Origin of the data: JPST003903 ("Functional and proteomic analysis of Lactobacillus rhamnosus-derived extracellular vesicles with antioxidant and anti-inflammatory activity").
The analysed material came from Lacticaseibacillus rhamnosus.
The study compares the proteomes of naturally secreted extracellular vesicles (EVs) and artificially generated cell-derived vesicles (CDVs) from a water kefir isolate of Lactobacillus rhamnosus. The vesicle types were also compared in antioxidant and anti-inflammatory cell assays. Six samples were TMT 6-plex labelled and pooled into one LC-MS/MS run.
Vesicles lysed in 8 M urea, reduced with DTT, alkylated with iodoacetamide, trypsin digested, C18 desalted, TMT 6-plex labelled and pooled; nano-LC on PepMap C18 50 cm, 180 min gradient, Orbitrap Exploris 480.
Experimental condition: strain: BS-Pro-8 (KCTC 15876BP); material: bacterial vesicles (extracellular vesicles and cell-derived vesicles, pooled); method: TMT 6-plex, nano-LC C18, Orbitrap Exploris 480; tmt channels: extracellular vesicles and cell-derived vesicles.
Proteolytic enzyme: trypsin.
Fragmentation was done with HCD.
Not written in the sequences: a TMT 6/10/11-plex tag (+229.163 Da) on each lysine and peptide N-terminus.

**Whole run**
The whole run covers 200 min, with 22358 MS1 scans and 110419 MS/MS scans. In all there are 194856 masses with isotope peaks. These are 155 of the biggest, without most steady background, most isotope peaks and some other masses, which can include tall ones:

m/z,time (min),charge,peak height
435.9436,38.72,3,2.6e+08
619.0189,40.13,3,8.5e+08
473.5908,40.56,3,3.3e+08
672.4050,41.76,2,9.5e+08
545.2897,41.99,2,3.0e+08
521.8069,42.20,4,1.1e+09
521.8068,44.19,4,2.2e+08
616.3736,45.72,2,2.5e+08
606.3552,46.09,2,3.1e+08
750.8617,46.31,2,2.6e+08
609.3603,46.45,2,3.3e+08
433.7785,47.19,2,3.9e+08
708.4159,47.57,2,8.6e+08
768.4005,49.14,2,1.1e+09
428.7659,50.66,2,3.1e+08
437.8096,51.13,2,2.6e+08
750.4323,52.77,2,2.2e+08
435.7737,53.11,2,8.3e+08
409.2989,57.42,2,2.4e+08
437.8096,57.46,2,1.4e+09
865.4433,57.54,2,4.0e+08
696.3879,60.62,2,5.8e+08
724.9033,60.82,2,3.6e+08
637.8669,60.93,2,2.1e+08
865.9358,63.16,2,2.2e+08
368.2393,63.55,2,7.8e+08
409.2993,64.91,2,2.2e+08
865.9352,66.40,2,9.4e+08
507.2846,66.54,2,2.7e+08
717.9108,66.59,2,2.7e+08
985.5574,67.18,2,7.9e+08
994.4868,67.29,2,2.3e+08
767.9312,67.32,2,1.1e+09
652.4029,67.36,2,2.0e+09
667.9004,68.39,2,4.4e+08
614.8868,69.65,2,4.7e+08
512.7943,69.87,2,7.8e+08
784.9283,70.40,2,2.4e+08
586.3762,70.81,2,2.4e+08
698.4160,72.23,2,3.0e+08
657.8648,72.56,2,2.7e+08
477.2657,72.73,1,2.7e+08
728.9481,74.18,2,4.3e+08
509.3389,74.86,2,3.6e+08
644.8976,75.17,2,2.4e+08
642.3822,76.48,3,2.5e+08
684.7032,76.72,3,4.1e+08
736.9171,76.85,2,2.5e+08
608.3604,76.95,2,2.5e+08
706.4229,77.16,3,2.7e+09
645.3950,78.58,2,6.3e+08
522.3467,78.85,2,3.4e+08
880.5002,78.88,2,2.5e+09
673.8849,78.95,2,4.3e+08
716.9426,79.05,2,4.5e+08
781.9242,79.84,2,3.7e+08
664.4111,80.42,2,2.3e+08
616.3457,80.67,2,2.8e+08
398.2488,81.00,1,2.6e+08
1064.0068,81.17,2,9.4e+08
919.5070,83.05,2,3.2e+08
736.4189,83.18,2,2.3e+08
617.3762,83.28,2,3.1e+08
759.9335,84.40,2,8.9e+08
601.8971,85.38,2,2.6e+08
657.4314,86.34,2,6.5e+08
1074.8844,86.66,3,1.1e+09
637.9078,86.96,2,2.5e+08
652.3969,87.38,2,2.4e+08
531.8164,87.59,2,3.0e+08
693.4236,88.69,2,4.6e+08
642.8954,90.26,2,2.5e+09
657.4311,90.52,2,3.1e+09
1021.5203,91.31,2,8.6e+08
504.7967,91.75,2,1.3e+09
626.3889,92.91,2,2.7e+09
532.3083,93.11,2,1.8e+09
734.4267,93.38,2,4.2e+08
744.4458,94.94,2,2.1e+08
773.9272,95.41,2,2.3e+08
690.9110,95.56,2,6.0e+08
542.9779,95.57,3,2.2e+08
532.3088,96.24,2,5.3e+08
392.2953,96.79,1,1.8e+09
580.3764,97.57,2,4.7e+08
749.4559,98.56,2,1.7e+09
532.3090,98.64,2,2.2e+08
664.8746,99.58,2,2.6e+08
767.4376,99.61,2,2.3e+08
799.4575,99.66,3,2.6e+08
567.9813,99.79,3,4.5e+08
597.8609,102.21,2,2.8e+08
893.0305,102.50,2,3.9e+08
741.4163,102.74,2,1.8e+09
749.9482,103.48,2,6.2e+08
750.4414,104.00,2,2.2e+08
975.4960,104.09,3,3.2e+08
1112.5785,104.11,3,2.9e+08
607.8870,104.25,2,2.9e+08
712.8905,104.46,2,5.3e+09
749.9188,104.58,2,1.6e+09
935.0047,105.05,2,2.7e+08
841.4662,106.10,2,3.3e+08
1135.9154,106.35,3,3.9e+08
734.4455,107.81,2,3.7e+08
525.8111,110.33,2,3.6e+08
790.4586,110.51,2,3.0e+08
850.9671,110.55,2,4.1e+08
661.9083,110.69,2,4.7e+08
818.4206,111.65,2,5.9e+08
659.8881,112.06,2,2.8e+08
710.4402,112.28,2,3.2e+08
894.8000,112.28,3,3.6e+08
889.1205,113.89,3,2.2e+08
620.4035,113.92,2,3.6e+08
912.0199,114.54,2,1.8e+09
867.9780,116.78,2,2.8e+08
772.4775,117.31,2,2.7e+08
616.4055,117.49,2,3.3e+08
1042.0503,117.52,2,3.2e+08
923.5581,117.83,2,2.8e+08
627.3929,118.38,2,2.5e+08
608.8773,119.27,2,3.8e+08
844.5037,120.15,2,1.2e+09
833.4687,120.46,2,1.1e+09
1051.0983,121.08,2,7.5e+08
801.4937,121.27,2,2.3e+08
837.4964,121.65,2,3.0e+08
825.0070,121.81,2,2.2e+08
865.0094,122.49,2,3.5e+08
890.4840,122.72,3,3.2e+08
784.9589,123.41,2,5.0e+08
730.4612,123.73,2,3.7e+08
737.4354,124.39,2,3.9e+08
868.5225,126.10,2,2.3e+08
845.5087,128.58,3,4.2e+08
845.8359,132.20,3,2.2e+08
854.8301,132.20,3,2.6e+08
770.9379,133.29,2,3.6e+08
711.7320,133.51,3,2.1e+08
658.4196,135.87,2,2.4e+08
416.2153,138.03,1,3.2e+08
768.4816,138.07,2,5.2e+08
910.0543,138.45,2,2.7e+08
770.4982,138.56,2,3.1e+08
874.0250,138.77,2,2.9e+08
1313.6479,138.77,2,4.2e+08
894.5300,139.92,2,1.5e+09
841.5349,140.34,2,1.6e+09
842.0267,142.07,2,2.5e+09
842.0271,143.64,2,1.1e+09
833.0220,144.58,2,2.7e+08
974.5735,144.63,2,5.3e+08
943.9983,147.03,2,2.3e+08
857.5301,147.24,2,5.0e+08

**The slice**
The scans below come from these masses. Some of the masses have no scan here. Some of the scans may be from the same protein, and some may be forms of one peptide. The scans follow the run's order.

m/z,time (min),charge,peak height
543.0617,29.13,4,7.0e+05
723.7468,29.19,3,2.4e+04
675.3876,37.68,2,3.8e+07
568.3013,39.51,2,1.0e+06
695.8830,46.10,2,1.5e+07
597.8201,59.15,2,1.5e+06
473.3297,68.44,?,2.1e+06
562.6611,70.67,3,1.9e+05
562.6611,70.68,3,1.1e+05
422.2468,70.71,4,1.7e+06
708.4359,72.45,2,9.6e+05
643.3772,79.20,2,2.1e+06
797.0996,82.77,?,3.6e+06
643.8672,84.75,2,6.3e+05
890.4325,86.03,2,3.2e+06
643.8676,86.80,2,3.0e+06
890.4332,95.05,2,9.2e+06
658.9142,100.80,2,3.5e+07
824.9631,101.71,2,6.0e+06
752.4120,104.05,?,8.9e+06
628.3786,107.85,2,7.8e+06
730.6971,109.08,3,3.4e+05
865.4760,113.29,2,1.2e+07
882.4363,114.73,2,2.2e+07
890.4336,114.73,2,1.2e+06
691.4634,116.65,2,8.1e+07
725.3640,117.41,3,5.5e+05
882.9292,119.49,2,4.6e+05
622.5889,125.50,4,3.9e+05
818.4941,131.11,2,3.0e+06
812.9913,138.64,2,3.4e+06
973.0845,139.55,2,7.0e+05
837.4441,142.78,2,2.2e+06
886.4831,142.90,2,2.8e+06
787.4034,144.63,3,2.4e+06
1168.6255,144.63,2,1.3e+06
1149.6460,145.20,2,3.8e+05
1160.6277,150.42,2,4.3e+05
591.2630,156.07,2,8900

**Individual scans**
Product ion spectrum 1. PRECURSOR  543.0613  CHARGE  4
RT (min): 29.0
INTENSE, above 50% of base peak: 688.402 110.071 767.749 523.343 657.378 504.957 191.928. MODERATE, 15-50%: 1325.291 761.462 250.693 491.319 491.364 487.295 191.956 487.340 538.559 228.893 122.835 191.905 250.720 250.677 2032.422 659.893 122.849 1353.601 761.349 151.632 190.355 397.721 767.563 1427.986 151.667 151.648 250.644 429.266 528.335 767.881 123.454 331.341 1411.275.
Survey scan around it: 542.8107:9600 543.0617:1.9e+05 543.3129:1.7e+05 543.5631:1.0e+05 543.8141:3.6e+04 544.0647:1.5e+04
Peptide: AAGVEHGSGEPNTKK
P(correct): 0.90
Fragment ions:
imm(H): 110.071
b6++: 397.721
b3: 429.266
y10+++: 504.957
y5++: 523.343
b4: 528.335
precursor-H2O++++: 538.559
b5: 657.378
y8++: 659.893
y9++: 688.402

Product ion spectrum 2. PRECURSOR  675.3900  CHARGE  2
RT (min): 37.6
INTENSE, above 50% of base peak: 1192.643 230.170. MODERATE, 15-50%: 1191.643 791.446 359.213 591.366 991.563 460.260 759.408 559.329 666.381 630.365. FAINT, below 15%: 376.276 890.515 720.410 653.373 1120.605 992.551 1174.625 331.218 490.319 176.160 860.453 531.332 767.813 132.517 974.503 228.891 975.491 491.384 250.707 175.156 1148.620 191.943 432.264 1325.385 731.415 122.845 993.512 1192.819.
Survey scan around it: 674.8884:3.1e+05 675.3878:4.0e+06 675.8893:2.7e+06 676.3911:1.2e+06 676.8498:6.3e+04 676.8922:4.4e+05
Peptide: ETVAETNK
P(correct): 0.99
Fragment ions:
whole tag: 230.170
a1: 331.218
b1: 359.213
y1: 376.276
a2: 432.264
b2: 460.260
y2: 490.319
a3: 531.332
b3: 559.329
y3: 591.366
b4: 630.365
precursor-H2O++: 666.381
y4: 720.410
a5: 731.415
b5: 759.408
y5: 791.446
b6: 860.453
y6: 890.515
b7: 974.503
y7: 991.563

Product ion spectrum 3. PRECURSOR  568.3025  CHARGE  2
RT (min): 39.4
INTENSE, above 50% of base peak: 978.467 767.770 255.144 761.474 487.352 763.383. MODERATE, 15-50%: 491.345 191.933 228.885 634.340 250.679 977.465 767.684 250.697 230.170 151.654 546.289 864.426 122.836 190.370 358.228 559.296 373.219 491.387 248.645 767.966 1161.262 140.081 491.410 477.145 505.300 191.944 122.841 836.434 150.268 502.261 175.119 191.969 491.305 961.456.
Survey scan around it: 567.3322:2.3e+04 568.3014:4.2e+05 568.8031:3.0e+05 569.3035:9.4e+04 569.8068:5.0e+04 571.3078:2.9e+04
Peptide: QFEETPR
P(correct): 0.99
Fragment ions:
y1: 175.119
whole tag: 230.170
y2-NH3: 255.144
b1: 358.228
y3: 373.219
y4: 502.261
b2: 505.300
precursor-H2O++: 559.296
b3: 634.340
b4: 763.383
a5: 836.434
b5: 864.426

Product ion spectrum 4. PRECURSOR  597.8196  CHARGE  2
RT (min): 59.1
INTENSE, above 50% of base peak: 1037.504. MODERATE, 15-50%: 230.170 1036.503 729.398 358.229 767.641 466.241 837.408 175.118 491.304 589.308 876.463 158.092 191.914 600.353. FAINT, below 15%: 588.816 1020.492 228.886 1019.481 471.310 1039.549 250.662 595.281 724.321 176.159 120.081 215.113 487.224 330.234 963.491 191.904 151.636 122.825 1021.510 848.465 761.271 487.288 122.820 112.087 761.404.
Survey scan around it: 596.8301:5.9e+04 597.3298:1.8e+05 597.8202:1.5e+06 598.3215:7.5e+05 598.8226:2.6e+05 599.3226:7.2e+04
Peptide: QIEEFSGR
P(correct): 0.99
Fragment ions:
imm(R-NH3): 112.087
imm(F): 120.081
y1-NH3: 158.092
y1: 175.118
y2-NH3: 215.113
whole tag: 230.170
a1: 330.234
b1: 358.229
y4: 466.241
b2: 471.310
precursor-H2O++: 588.816
precursor-NH3++: 589.308
y5: 595.281
b3: 600.353
y6: 724.321
b4: 729.398
y7: 837.408
a5: 848.465
b5: 876.463
b6: 963.491

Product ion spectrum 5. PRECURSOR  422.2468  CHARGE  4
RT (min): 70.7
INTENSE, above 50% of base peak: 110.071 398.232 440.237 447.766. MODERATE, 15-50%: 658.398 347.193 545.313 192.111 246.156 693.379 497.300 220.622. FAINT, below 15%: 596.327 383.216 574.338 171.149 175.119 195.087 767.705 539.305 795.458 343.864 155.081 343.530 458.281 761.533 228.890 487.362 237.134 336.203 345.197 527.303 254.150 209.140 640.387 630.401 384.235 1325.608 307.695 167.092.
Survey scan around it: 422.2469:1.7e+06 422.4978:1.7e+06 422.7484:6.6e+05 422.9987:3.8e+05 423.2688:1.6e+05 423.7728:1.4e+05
Peptide: DISIHVVPGVGHAR
P(correct): 0.99
Fragment ions:
imm(H): 110.071
int. PG: 155.081
int. GH-CO: 167.092
y1: 175.119
y3++: 192.111
int. GH: 195.087
int. HV-CO: 209.140
y4++: 220.622
int. HV: 237.134
y2: 246.156
int. VPG: 254.150
int. HVV: 336.203
y10+++: 343.530
y10+++ M+1: 343.864
b1: 345.197
y7++: 347.193
y3: 383.216
b5++: 398.232
y4: 440.237
b6++: 447.766
b2: 458.281
b7++: 497.300
b3-H2O: 527.303
y5: 539.305
b3: 545.313
b9++: 574.338
y6: 596.327
a4: 630.401
b4-H2O: 640.387
b4: 658.398
y7: 693.379
b5: 795.458

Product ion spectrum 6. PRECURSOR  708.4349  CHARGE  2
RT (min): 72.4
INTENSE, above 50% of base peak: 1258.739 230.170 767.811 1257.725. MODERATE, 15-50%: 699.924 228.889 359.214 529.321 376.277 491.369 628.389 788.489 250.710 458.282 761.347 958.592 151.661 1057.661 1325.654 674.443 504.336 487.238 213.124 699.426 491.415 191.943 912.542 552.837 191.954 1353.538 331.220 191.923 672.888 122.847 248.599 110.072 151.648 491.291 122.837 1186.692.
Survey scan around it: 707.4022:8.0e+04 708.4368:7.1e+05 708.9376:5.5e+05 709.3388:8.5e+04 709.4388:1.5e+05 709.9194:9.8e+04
Peptide: EVAVNGIQK
P(correct): 0.99
Fragment ions:
whole tag: 230.170
a1: 331.220
b1: 359.214
y1: 376.277
b2: 458.282
y2: 504.336
b3: 529.321
b4: 628.389
y4: 674.443
precursor-H2O++: 699.426
precursor-NH3++: 699.924
y5: 788.489
b7: 912.542
y7: 958.592
y8: 1057.661

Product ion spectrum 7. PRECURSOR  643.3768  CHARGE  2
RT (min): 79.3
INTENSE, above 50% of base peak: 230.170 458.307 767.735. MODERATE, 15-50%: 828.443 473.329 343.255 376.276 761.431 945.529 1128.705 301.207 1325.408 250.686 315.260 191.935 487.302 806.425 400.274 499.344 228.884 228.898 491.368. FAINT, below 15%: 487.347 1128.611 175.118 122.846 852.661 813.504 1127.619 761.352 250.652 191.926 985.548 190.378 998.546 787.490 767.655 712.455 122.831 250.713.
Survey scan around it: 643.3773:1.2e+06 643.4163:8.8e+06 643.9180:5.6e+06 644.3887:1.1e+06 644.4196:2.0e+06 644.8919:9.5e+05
Peptide: ALAGNGDLGIR
P(correct): 0.90
Fragment ions:
y1: 175.118
whole tag: 230.170
b1: 301.207
y4: 458.307
b7: 828.443
y10: 985.548
b9: 998.546
Likely interfering peptide: LGVVNTPK (2+), giving y1 376.276, b2 400.274, y2 473.329, b3 499.344, b5 712.455, y5 787.490, b6 813.504

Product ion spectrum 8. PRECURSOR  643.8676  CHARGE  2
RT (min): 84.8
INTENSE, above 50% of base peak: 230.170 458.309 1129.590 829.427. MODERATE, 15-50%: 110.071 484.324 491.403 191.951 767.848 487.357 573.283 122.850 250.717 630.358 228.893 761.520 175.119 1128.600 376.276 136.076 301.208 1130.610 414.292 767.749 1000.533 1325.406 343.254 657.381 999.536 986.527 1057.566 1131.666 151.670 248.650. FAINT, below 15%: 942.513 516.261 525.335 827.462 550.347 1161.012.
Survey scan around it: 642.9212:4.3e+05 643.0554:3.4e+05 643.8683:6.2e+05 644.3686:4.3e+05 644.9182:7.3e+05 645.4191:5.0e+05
Relative to scan 7, this peptide measures about 0.98 Da heavier. Shared peaks include scan 7's b1, y1 and y4. Moved by the same mass: scan 7's b7 to 829.427, b9 to 999.536, y10 to 986.527.
Peptide: ALAGN(deam)GDLGIR
P(correct): 0.98
Fragment ions:
y1: 175.119
whole tag: 230.170
b1: 301.208
b2: 414.292
y4: 458.309
y6: 630.358
b5: 657.381
b7: 829.427
b8: 942.513
y10: 986.527
b9: 999.536
b9 M+1: 1000.533

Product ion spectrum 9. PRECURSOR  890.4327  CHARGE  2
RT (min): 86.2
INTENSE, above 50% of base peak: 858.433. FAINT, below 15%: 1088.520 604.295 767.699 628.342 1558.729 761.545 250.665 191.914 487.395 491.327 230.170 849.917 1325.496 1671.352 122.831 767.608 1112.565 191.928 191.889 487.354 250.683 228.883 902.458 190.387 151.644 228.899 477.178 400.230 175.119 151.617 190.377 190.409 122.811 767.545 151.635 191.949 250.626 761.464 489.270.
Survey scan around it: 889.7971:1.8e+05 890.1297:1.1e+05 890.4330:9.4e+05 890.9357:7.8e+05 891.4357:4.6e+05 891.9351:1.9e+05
Peptide: MQDLNAADVEAAM(ox)R
P(correct): 0.90
Fragment ions:
y1: 175.119
whole tag: 230.170
y4-CH4SO: 400.230
b2: 489.270
b3: 604.295
y6-CH4SO: 628.342
precursor-CH4SO++: 858.433
b6: 902.458
b8: 1088.520
y11-CH4SO: 1112.565

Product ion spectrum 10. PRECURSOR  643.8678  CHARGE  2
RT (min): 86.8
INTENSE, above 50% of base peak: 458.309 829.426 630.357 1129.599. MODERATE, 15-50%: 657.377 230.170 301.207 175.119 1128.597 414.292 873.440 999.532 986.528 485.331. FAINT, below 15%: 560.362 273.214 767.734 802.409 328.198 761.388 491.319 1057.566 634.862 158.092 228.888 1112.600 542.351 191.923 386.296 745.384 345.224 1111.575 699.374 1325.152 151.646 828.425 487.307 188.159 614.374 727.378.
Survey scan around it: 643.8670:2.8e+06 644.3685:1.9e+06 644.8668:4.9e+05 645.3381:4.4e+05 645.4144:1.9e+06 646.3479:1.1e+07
The same precursor as scan 8, but 2 min later. Recurring here: scan 8's b2, b5, b7, b9, y1, y4, y6 and y10.
Peptide: ALAGN(deam)GDLGIR
P(correct): 0.99
Fragment ions:
y1-NH3: 158.092
y1: 175.119
whole tag: 230.170
a1: 273.214
b1: 301.207
y3-NH3: 328.198
y3: 345.224
a2: 386.296
b2: 414.292
y4: 458.309
b3: 485.331
b4: 542.351
y6: 630.357
precursor-H2O++: 634.862
b5: 657.377
y7-H2O: 727.378
y7: 745.384
y8: 802.409
b7: 829.426
y9: 873.440
y10: 986.528
b9: 999.532

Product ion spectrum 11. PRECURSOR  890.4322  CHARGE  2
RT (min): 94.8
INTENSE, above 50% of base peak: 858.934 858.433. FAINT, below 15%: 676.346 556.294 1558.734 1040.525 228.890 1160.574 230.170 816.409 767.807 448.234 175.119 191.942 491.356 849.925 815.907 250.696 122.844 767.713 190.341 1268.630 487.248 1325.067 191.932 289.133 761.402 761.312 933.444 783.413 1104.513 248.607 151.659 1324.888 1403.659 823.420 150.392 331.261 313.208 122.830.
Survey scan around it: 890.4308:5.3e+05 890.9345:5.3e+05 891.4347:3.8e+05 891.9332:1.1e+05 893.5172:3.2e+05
Peptide: M(ox)QDLNAADVEAAMR
P(correct): 0.90
Fragment ions:
y1: 175.119
whole tag: 230.170
y2-NH3: 289.133
y4: 448.234
b2-H2O: 487.248
b3-CH4SO: 556.294
y6: 676.346
precursor-CH4SO++: 858.433
precursor-CH4SO++ M+1: 858.934
y9: 933.444
b8-CH4SO: 1040.525
b8: 1104.513
y11: 1160.574
b10-CH4SO: 1268.630
b11: 1403.659

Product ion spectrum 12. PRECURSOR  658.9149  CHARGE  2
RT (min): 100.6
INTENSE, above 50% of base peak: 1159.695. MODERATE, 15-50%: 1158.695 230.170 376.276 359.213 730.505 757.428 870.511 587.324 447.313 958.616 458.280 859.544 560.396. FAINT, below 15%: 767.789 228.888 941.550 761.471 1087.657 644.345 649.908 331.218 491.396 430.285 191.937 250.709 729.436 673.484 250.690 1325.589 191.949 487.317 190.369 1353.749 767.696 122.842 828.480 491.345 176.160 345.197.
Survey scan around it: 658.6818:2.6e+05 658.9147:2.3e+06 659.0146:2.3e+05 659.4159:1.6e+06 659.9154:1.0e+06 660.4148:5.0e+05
Peptide: EVEGLLAK
P(correct): 0.99
Fragment ions:
whole tag: 230.170
a1: 331.218
b1: 359.213
y1: 376.276
y2: 447.313
b2: 458.280
y3: 560.396
b3: 587.324
b4: 644.345
precursor-H2O++: 649.908
y4: 673.484
a5: 729.436
y5: 730.505
b5: 757.428
y6: 859.544
b6: 870.511
b7: 941.550
y7: 958.616

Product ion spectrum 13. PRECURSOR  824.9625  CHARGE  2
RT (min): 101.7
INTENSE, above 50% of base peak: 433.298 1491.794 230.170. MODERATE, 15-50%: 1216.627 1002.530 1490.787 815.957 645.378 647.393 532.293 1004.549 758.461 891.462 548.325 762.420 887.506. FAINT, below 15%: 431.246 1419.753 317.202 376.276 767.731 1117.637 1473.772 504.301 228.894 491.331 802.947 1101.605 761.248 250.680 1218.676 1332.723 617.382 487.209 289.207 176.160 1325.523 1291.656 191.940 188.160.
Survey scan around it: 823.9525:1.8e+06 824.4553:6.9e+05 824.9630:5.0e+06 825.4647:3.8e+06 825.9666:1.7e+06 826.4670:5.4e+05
Peptide: SNTLLEDVN(deam)GK
P(correct): 0.99
Fragment ions:
whole tag: 230.170
a1: 289.207
b1: 317.202
y1: 376.276
b2: 431.246
y2: 433.298
a3: 504.301
b3: 532.293
y3: 548.325
a4: 617.382
b4: 645.378
y4: 647.393
b5: 758.461
y5: 762.420
precursor-H2O++: 815.957
b6: 887.506
y6: 891.462
b7: 1002.530
y7: 1004.549
b8: 1101.605
y8: 1117.637
b9: 1216.627
y9: 1218.676
y10: 1332.723

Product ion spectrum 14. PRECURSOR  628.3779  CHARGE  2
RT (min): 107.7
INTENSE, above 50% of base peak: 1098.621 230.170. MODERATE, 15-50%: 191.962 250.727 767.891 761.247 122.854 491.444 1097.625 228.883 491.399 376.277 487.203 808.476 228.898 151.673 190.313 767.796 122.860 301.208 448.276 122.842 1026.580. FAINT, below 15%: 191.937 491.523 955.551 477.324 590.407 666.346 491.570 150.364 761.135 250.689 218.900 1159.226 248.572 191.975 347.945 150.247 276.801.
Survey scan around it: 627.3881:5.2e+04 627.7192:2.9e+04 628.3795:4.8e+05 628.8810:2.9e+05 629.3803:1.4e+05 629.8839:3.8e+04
Peptide: AFSMLTK
P(correct): 0.99
Fragment ions:
whole tag: 230.170
b1: 301.208
y1: 376.277
b2: 448.276
y2: 477.324
y3: 590.407
b4: 666.346
y5: 808.476
y6: 955.551

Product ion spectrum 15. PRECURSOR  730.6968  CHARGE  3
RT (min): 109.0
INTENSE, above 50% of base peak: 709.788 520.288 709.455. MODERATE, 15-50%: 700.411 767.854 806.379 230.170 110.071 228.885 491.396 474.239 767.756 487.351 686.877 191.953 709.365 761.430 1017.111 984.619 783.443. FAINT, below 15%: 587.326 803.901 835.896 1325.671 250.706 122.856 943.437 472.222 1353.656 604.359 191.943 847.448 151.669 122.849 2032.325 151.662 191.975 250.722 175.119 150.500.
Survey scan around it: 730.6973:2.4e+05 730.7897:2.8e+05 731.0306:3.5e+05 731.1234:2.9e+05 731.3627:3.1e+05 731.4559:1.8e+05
Peptide: EDLLM(ox)ITADHGNDPTFR
P(correct): 0.99
Fragment ions:
imm(H): 110.071
y1: 175.119
whole tag: 230.170
y8++: 472.222
b2: 474.239
y4: 520.288
b3: 587.326
b4: 700.411
precursor-CH4SO+++: 709.365
b5-CH4SO: 783.443
y7: 806.379
b13++: 835.896
b5: 847.448
y8: 943.437

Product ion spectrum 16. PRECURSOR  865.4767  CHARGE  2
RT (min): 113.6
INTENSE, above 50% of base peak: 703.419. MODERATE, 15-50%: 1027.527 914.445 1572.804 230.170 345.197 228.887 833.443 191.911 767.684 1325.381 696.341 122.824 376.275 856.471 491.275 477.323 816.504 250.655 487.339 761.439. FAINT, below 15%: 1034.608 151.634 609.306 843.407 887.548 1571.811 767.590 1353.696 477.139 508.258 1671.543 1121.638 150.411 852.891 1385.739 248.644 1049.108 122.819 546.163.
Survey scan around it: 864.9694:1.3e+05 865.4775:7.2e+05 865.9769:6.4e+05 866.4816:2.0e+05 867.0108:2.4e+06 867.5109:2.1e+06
Peptide: DYTSFALPETK
P(correct): 0.99
Fragment ions:
whole tag: 230.170
b1: 345.197
y1: 376.275
y2: 477.323
b2: 508.258
b3: 609.306
b4: 696.341
y4: 703.419
y5: 816.504
b5: 843.407
precursor-H2O++: 856.471
y6: 887.548
b6: 914.445
b7: 1027.527
y7: 1034.608
y8: 1121.638
y10: 1385.739

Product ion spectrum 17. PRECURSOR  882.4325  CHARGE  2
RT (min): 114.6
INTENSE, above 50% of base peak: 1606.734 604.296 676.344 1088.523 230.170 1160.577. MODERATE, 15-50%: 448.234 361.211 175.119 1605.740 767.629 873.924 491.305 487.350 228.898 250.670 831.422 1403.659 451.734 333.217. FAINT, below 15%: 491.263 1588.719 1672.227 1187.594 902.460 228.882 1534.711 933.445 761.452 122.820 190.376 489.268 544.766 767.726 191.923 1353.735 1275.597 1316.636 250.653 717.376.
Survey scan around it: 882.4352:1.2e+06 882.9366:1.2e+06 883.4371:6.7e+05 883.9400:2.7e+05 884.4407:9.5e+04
Relative to scan 11, this peptide measures about 16.00 Da lighter. Shared peaks include scan 11's y1, y4, y6, y9 and y11. Moved by the same mass: that scan's b8 to 1088.523.
Peptide: MQDLNAADVEAAMR
P(correct): 0.99
Fragment ions:
y1: 175.119
whole tag: 230.170
a1: 333.217
b1: 361.211
y4: 448.234
b2: 489.268
b3: 604.296
y6: 676.344
b4: 717.376
b5: 831.422
precursor-NH3++: 873.924
b6: 902.460
y9: 933.445
b8: 1088.523
y11: 1160.577
b9: 1187.594
y12: 1275.597
b10: 1316.636
y13: 1403.659

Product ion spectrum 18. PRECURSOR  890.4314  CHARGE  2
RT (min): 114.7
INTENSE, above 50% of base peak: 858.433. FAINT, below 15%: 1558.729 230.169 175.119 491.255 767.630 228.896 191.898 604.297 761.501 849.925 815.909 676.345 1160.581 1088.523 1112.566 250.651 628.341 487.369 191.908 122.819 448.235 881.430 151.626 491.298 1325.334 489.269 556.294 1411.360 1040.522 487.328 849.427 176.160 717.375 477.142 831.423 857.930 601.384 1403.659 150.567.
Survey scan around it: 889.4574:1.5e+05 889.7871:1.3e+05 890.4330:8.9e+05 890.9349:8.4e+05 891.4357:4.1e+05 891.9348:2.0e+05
The same precursor as scan 9, but 29 min later. The peaks in common include that scan's b2, b3, b8 and y1.
Peptide: MQDLNAADVEAAM(ox)R
P(correct): 0.75
Not ruled out: M(ox)QDLNAADVEAAMR 0.15
The fragments leave the site open.
Fragment ions under the best match:
y1: 175.119
whole tag: 230.169
b2: 489.269
b3: 604.297
y6-CH4SO: 628.341
b4: 717.375
b5: 831.423
precursor-CH4SO++: 858.433
precursor-H2O++: 881.430
b8: 1088.523
y11-CH4SO: 1112.566

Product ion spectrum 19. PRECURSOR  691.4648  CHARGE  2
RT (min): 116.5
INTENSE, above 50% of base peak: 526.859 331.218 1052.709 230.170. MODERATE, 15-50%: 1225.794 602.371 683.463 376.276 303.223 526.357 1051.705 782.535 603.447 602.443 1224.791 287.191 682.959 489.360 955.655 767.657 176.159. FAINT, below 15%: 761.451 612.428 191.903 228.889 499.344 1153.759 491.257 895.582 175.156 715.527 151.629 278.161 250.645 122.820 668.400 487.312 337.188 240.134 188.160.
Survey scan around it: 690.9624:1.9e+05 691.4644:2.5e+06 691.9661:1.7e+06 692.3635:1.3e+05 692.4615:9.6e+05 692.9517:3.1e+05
Peptide: TPPAAILLK
P(correct): 0.99
Fragment ions:
whole tag: 230.170
int. PAA: 240.134
a1: 303.223
b1: 331.218
int. PPAA: 337.188
y1: 376.276
y2: 489.360
y8++: 526.357
y3: 602.443
y4: 715.527
y8: 1051.705

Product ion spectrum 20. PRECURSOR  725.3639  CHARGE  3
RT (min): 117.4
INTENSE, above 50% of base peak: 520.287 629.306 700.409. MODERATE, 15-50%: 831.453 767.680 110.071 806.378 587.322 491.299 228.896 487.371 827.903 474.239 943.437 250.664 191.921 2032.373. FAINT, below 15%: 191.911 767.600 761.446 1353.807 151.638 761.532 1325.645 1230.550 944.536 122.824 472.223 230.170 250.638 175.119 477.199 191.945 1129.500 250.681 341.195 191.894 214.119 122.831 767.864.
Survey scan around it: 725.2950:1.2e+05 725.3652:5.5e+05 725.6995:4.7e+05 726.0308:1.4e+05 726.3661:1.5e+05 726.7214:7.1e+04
Relative to scan 15, this peptide measures about 16.00 Da lighter. Shared peaks include scan 15's b2, b3, b4, y1, y4, y7, y8 and y8++. Shifted by that mass, divided by the ion's charge: scan 15's b5 to 831.453, b13++ to 827.903.
Peptide: EDLLMITADHGNDPTFR
P(correct): 0.99
Fragment ions:
imm(H): 110.071
y1: 175.119
whole tag: 230.170
y8++: 472.223
b2: 474.239
y4: 520.287
b3: 587.322
b4: 700.409
y7: 806.378
b13++: 827.903
b5: 831.453
y8: 943.437
b6: 944.536
y10: 1129.500
y11: 1230.550

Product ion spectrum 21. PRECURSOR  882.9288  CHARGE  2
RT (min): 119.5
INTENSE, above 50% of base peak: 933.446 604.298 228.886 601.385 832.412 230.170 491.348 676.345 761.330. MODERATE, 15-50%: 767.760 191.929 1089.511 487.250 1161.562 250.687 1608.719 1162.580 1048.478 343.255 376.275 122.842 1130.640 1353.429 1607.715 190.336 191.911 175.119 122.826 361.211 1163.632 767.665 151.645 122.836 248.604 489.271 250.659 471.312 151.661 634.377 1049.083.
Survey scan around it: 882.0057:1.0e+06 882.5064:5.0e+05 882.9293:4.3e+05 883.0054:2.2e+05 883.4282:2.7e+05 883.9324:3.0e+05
Against scan 17, this peptide measures about 0.99 Da heavier. Shared peaks include scan 17's b1, b2, b3, y1, y6 and y9. Moved by the same mass: that scan's b5 to 832.412, b8 to 1089.511, y11 to 1161.562.
Peptide: MQDLN(deam)AADVEAAMR
P(correct): 0.99
Fragment ions:
y1: 175.119
whole tag: 230.170
b1: 361.211
b2: 489.271
b3: 604.298
y6: 676.345
b5: 832.412
y9: 933.446
y10: 1048.478
b8: 1089.511
y11: 1161.562

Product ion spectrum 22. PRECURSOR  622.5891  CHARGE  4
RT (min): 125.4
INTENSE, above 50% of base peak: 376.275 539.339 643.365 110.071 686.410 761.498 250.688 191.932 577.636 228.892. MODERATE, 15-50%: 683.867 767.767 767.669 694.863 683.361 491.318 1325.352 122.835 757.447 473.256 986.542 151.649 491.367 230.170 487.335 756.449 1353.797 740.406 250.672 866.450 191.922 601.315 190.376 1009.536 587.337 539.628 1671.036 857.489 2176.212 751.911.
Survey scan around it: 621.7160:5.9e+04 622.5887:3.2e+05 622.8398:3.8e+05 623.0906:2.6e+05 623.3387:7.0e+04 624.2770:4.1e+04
Peptide: NELGLTEIHEIHDAFYK
P(correct): 0.99
Fragment ions:
imm(H): 110.071
whole tag: 230.170
y1: 376.275
b2: 473.256
y2: 539.339
b13+++: 577.636
b14+++: 601.315
b4: 643.365
b10++: 683.361
b10++ M+1: 683.867
y3: 686.410
y9++: 694.863
b5: 756.449
y4: 757.447
b6: 857.489
y12++: 866.450
b7: 986.542
y6: 1009.536

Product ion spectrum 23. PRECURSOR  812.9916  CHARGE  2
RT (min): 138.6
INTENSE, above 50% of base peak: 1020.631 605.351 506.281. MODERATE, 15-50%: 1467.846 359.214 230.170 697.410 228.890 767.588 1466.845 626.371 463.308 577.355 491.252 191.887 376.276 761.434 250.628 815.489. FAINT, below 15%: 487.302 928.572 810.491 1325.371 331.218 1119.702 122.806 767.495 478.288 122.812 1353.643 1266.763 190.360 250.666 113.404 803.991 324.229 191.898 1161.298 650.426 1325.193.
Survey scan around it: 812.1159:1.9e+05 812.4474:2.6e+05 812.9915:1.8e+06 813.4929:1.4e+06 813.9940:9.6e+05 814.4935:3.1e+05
Peptide: EFVPLLAYSK
P(correct): 0.99
Fragment ions:
whole tag: 230.170
int. PLL: 324.229
a1: 331.218
b1: 359.214
y1: 376.276
y2: 463.308
a2: 478.288
b2: 506.281
a3: 577.355
b3: 605.351
y3: 626.371
y4: 697.410
precursor-H2O++: 803.991
y5: 810.491
b5: 815.489
b6: 928.572
y7: 1020.631
y8: 1119.702
y9: 1266.763

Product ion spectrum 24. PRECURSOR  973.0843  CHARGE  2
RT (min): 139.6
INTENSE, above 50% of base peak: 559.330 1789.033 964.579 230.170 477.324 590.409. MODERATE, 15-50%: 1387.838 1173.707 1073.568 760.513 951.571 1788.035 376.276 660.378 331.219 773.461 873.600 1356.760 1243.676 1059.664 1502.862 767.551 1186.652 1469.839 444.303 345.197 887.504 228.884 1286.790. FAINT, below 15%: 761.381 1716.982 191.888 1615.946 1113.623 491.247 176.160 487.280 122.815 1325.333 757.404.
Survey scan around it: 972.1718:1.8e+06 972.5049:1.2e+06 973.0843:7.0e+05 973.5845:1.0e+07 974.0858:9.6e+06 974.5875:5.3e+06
Peptide: TLNTINGELGILTK
P(correct): 0.90
Fragment ions:
whole tag: 230.170
b1: 331.219
y1: 376.276
b2: 444.303
y2: 477.324
y3: 590.409
y5: 760.513
y6: 873.600
precursor-NH3++: 964.579
y8: 1059.664
y9: 1173.707
y10: 1286.790
y11: 1387.838

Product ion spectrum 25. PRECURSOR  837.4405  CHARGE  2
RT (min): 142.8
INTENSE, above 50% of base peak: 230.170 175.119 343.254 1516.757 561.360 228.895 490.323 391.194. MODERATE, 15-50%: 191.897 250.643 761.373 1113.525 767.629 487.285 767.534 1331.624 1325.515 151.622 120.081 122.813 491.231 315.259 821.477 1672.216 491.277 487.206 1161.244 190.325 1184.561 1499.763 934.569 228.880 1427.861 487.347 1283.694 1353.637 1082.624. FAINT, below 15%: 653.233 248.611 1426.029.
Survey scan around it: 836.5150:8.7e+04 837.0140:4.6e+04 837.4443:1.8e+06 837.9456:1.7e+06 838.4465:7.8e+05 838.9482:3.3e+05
Peptide: LFAPYIFSDTDR
P(correct): 0.99
Fragment ions:
imm(F): 120.081
y1: 175.119
whole tag: 230.170
a1: 315.259
b1: 343.254
y3: 391.194
b2: 490.323
b3: 561.360
b5: 821.477
b6: 934.569
y9: 1113.525
y10: 1184.561
b9: 1283.694
y11: 1331.624
b11: 1499.763

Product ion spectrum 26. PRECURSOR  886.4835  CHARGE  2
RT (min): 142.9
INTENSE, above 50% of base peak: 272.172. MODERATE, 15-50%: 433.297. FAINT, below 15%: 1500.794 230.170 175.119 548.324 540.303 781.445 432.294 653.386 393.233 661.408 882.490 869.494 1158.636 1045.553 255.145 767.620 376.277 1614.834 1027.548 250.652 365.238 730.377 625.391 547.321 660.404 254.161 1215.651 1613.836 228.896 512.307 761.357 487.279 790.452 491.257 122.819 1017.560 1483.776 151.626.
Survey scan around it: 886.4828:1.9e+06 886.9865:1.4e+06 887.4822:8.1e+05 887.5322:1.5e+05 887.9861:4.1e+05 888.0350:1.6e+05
Peptide: YFIQTYLGGLDPR
P(correct): 0.99
Fragment ions:
y1: 175.119
whole tag: 230.170
y2-H2O: 254.161
y2-NH3: 255.145
y2: 272.172
a1: 365.238
b1: 393.233
a2: 512.307
b2: 540.303
a3: 625.391
b3: 653.386
b4: 781.445
b5: 882.490
a6: 1017.560
b6-H2O: 1027.548
b6: 1045.553
b7: 1158.636
b8: 1215.651
b11-NH3: 1483.776
b11: 1500.794

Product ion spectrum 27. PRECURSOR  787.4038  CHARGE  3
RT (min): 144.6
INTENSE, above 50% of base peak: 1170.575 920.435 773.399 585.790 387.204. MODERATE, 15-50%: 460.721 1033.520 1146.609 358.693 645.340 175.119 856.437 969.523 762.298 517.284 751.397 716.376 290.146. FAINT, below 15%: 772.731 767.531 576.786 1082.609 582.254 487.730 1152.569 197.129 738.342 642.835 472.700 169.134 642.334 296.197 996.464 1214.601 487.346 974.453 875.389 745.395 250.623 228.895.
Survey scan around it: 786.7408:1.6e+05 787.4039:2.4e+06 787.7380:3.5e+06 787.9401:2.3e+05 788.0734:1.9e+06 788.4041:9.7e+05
Peptide: TADQAGM(ox)IIPVVITVYEDR plus an aluminium ion in place of three protons (+23.958 Da), site not determined
P(correct): 0.90
Fragment ions:
y1: 175.119
y2: 290.146
int. PVV: 296.197
b3: 517.284
b4: 645.340
b5: 716.376
b6: 773.399
b7-CH4SO: 856.437
b7: 920.435
b8-CH4SO: 969.523
b8: 1033.520
b9-CH4SO: 1082.609
b9: 1146.609
y10: 1214.601

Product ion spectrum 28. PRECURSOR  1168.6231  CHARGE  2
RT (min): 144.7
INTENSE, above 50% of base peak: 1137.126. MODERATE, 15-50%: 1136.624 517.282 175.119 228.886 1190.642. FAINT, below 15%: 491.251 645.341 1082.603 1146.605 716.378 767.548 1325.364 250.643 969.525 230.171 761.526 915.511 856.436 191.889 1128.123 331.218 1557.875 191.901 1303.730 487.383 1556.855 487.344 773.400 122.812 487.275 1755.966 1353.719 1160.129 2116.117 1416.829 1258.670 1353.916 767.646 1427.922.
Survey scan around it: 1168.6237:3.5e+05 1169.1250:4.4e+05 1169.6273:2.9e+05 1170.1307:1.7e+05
Compared with scan 27, the neutral mass is about 23.96 Da lighter. Shared peaks include scan 27's b3, b4, b5, b6, b9 and y1. Moved by the same mass: that scan's y10 to 1190.642.
Peptide: TADQAGM(ox)IIPVVITVYEDR
P(correct): 0.99
Fragment ions:
y1: 175.119
whole tag: 230.171
b1: 331.218
b3: 517.282
b4: 645.341
b5: 716.378
b6: 773.400
b7-CH4SO: 856.436
b8-CH4SO: 969.525
b9-CH4SO: 1082.603
precursor-CH4SO++: 1136.624
precursor-CH4SO++ M+1: 1137.126
b9: 1146.605
y10: 1190.642
y11: 1303.730
y16-CH4SO: 1755.966

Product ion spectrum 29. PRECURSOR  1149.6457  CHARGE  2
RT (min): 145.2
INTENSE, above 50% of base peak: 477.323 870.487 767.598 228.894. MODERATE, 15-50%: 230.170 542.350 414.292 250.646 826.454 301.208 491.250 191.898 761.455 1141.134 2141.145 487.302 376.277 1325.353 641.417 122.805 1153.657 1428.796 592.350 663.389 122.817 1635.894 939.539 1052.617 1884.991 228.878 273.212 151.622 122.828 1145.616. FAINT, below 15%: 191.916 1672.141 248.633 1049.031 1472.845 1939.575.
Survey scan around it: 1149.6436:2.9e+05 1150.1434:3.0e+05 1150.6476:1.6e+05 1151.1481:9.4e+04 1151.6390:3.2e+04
Peptide: AIGAVNDFQTLLYADTK
P(correct): 0.99
Fragment ions:
whole tag: 230.170
a1: 273.212
b1: 301.208
y1: 376.277
b2: 414.292
y2: 477.323
b4: 542.350
y3: 592.350
b5: 641.417
y4: 663.389
y5: 826.454
b7: 870.487
y6: 939.539
y7: 1052.617
precursor-NH3++: 1141.134
b9: 1145.616
y8: 1153.657
y10: 1428.796
b12: 1472.845
b13: 1635.894
y15: 1884.991

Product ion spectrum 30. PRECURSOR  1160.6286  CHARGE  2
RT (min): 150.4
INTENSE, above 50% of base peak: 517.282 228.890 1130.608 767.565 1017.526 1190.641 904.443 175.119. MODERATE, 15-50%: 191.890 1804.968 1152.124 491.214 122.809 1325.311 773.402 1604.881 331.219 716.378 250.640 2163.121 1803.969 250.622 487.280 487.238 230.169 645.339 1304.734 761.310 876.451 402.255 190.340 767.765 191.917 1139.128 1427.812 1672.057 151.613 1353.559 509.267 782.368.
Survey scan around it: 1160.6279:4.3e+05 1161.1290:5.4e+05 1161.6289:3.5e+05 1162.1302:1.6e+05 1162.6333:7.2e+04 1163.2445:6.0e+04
Compared with scan 28, the neutral mass is about 15.99 Da lighter. The peaks in common include that scan's b1, b3, b4, b5, b6, y1 and y10. Shifted by that mass: scan 28's b9 to 1130.608.
Peptide: TADQAGMIIPVVITVYEDR
P(correct): 0.99
Fragment ions:
y1: 175.119
whole tag: 230.169
b1: 331.219
b2: 402.255
b3: 517.282
b4: 645.339
b5: 716.378
b6: 773.402
y6: 782.368
a7: 876.451
b7: 904.443
b8: 1017.526
b9: 1130.608
y10: 1190.641
y14: 1604.881
y16: 1803.969
y16 M+1: 1804.968

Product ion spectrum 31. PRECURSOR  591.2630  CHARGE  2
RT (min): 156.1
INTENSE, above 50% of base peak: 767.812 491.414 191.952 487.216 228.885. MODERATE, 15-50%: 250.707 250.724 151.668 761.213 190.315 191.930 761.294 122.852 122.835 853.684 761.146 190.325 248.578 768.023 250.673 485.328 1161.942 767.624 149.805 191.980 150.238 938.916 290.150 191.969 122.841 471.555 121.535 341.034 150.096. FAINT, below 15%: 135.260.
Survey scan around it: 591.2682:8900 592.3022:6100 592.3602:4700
Peptide: unassigned

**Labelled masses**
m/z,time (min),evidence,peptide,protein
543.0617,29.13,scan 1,AAGVEHGSGEPNTKK,rplK
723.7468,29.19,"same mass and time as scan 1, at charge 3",AAGVEHGSGEPNTKK,rplK
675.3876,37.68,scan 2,ETVAETNK,DUF948 domain-containing protein (A0A7Y7QE34)
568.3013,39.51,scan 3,QFEETPR,DUF969 domain-containing protein (A0AAP8LW09)
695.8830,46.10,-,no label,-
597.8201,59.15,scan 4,QIEEFSGR,deoB
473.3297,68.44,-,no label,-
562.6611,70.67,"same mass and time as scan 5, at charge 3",DISIHVVPGVGHAR,Alpha/beta hydrolase (A0AAP8IXE6)
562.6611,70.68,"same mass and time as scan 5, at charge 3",DISIHVVPGVGHAR,Alpha/beta hydrolase (A0AAP8IXE6)
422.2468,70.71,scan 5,DISIHVVPGVGHAR,Alpha/beta hydrolase (A0AAP8IXE6)
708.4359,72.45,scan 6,EVAVNGIQK,DUF969 domain-containing protein (A0AAP8LW09)
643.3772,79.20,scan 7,ALAGNGDLGIR,deoB
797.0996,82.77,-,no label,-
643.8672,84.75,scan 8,ALAGN(deam)GDLGIR,deoB
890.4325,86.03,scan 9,MQDLNAADVEAAM(ox)R,rplK
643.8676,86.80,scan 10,ALAGN(deam)GDLGIR,deoB
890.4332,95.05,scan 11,M(ox)QDLNAADVEAAMR,rplK
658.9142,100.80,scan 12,EVEGLLAK,DUF948 domain-containing protein (A0A7Y7QE34)
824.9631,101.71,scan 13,SNTLLEDVN(deam)GK,DUF948 domain-containing protein (A0A7Y7QE34)
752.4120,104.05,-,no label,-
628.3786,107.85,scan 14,AFSMLTK,DUF948 domain-containing protein (A0A7Y7QE34)
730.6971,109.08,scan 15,EDLLM(ox)ITADHGNDPTFR,deoB
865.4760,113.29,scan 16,DYTSFALPETK,Alpha/beta hydrolase (A0AAP8IXE6)
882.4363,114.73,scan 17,MQDLNAADVEAAMR,rplK
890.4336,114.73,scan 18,MQDLNAADVEAAM(ox)R (site uncertain),rplK
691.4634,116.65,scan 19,TPPAAILLK,rplK
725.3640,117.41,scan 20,EDLLMITADHGNDPTFR,deoB
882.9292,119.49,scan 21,MQDLN(deam)AADVEAAMR,rplK
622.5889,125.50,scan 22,NELGLTEIHEIHDAFYK,Alpha/beta hydrolase (A0AAP8IXE6)
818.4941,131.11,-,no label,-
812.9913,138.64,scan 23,EFVPLLAYSK,deoB
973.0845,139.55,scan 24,TLNTINGELGILTK,DUF948 domain-containing protein (A0A7Y7QE34)
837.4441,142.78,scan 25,LFAPYIFSDTDR,Glycosyl transferase (A0A508YWC1)
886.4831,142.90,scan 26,YFIQTYLGGLDPR,Alpha/beta hydrolase (A0AAP8IXE6)
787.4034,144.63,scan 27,"TADQAGM(ox)IIPVVITVYEDR, carrying an aluminium ion in place of three protons (+23.958 Da) at an undetermined site",rplK
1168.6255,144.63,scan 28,TADQAGM(ox)IIPVVITVYEDR,rplK
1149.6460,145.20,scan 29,AIGAVNDFQTLLYADTK,Glycosyl transferase (A0A508YWC1)
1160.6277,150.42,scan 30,TADQAGMIIPVVITVYEDR,rplK
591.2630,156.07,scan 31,no label,-

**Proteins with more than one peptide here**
- Scans 1, 9, 11, 17, 18, 19, 21, 27, 28 and 30: 4 peptides of Large ribosomal subunit protein uL11 (rplK, A0A0D6U4B9). These scans cover residues 46-64, 72-80, 82-96 and 113-126 of its 141 residues.
- Scans 2, 12, 13, 14 and 24: 5 peptides of DUF948 domain-containing protein (HWN39_02545, A0A7Y7QE34). These scans cover residues 38-78 and 130-136 of its 142 residues.
- Scans 3 and 6: 2 peptides of DUF969 domain-containing protein (CYJ91_05335, A0AAP8LW09). These scans cover residues 78-86 and 215-221 of its 226 residues.
- Scans 4, 7, 8, 10, 15, 20 and 23: 4 peptides of Phosphopentomutase (deoB, A0AAP8IZX9). These scans cover residues 118-125, 323-339 and 346-366 of its 396 residues.
- Scans 5, 16, 22 and 26: 4 peptides of Alpha/beta hydrolase (CYJ91_14055, A0AAP8IXE6). These scans cover residues 149-178 and 224-248 of its 269 residues.
- Scans 25 and 29: 2 peptides of Glycosyl transferase (E6L36_09465, A0A508YWC1). These scans cover residues 95-106 and 132-148 of its 286 residues.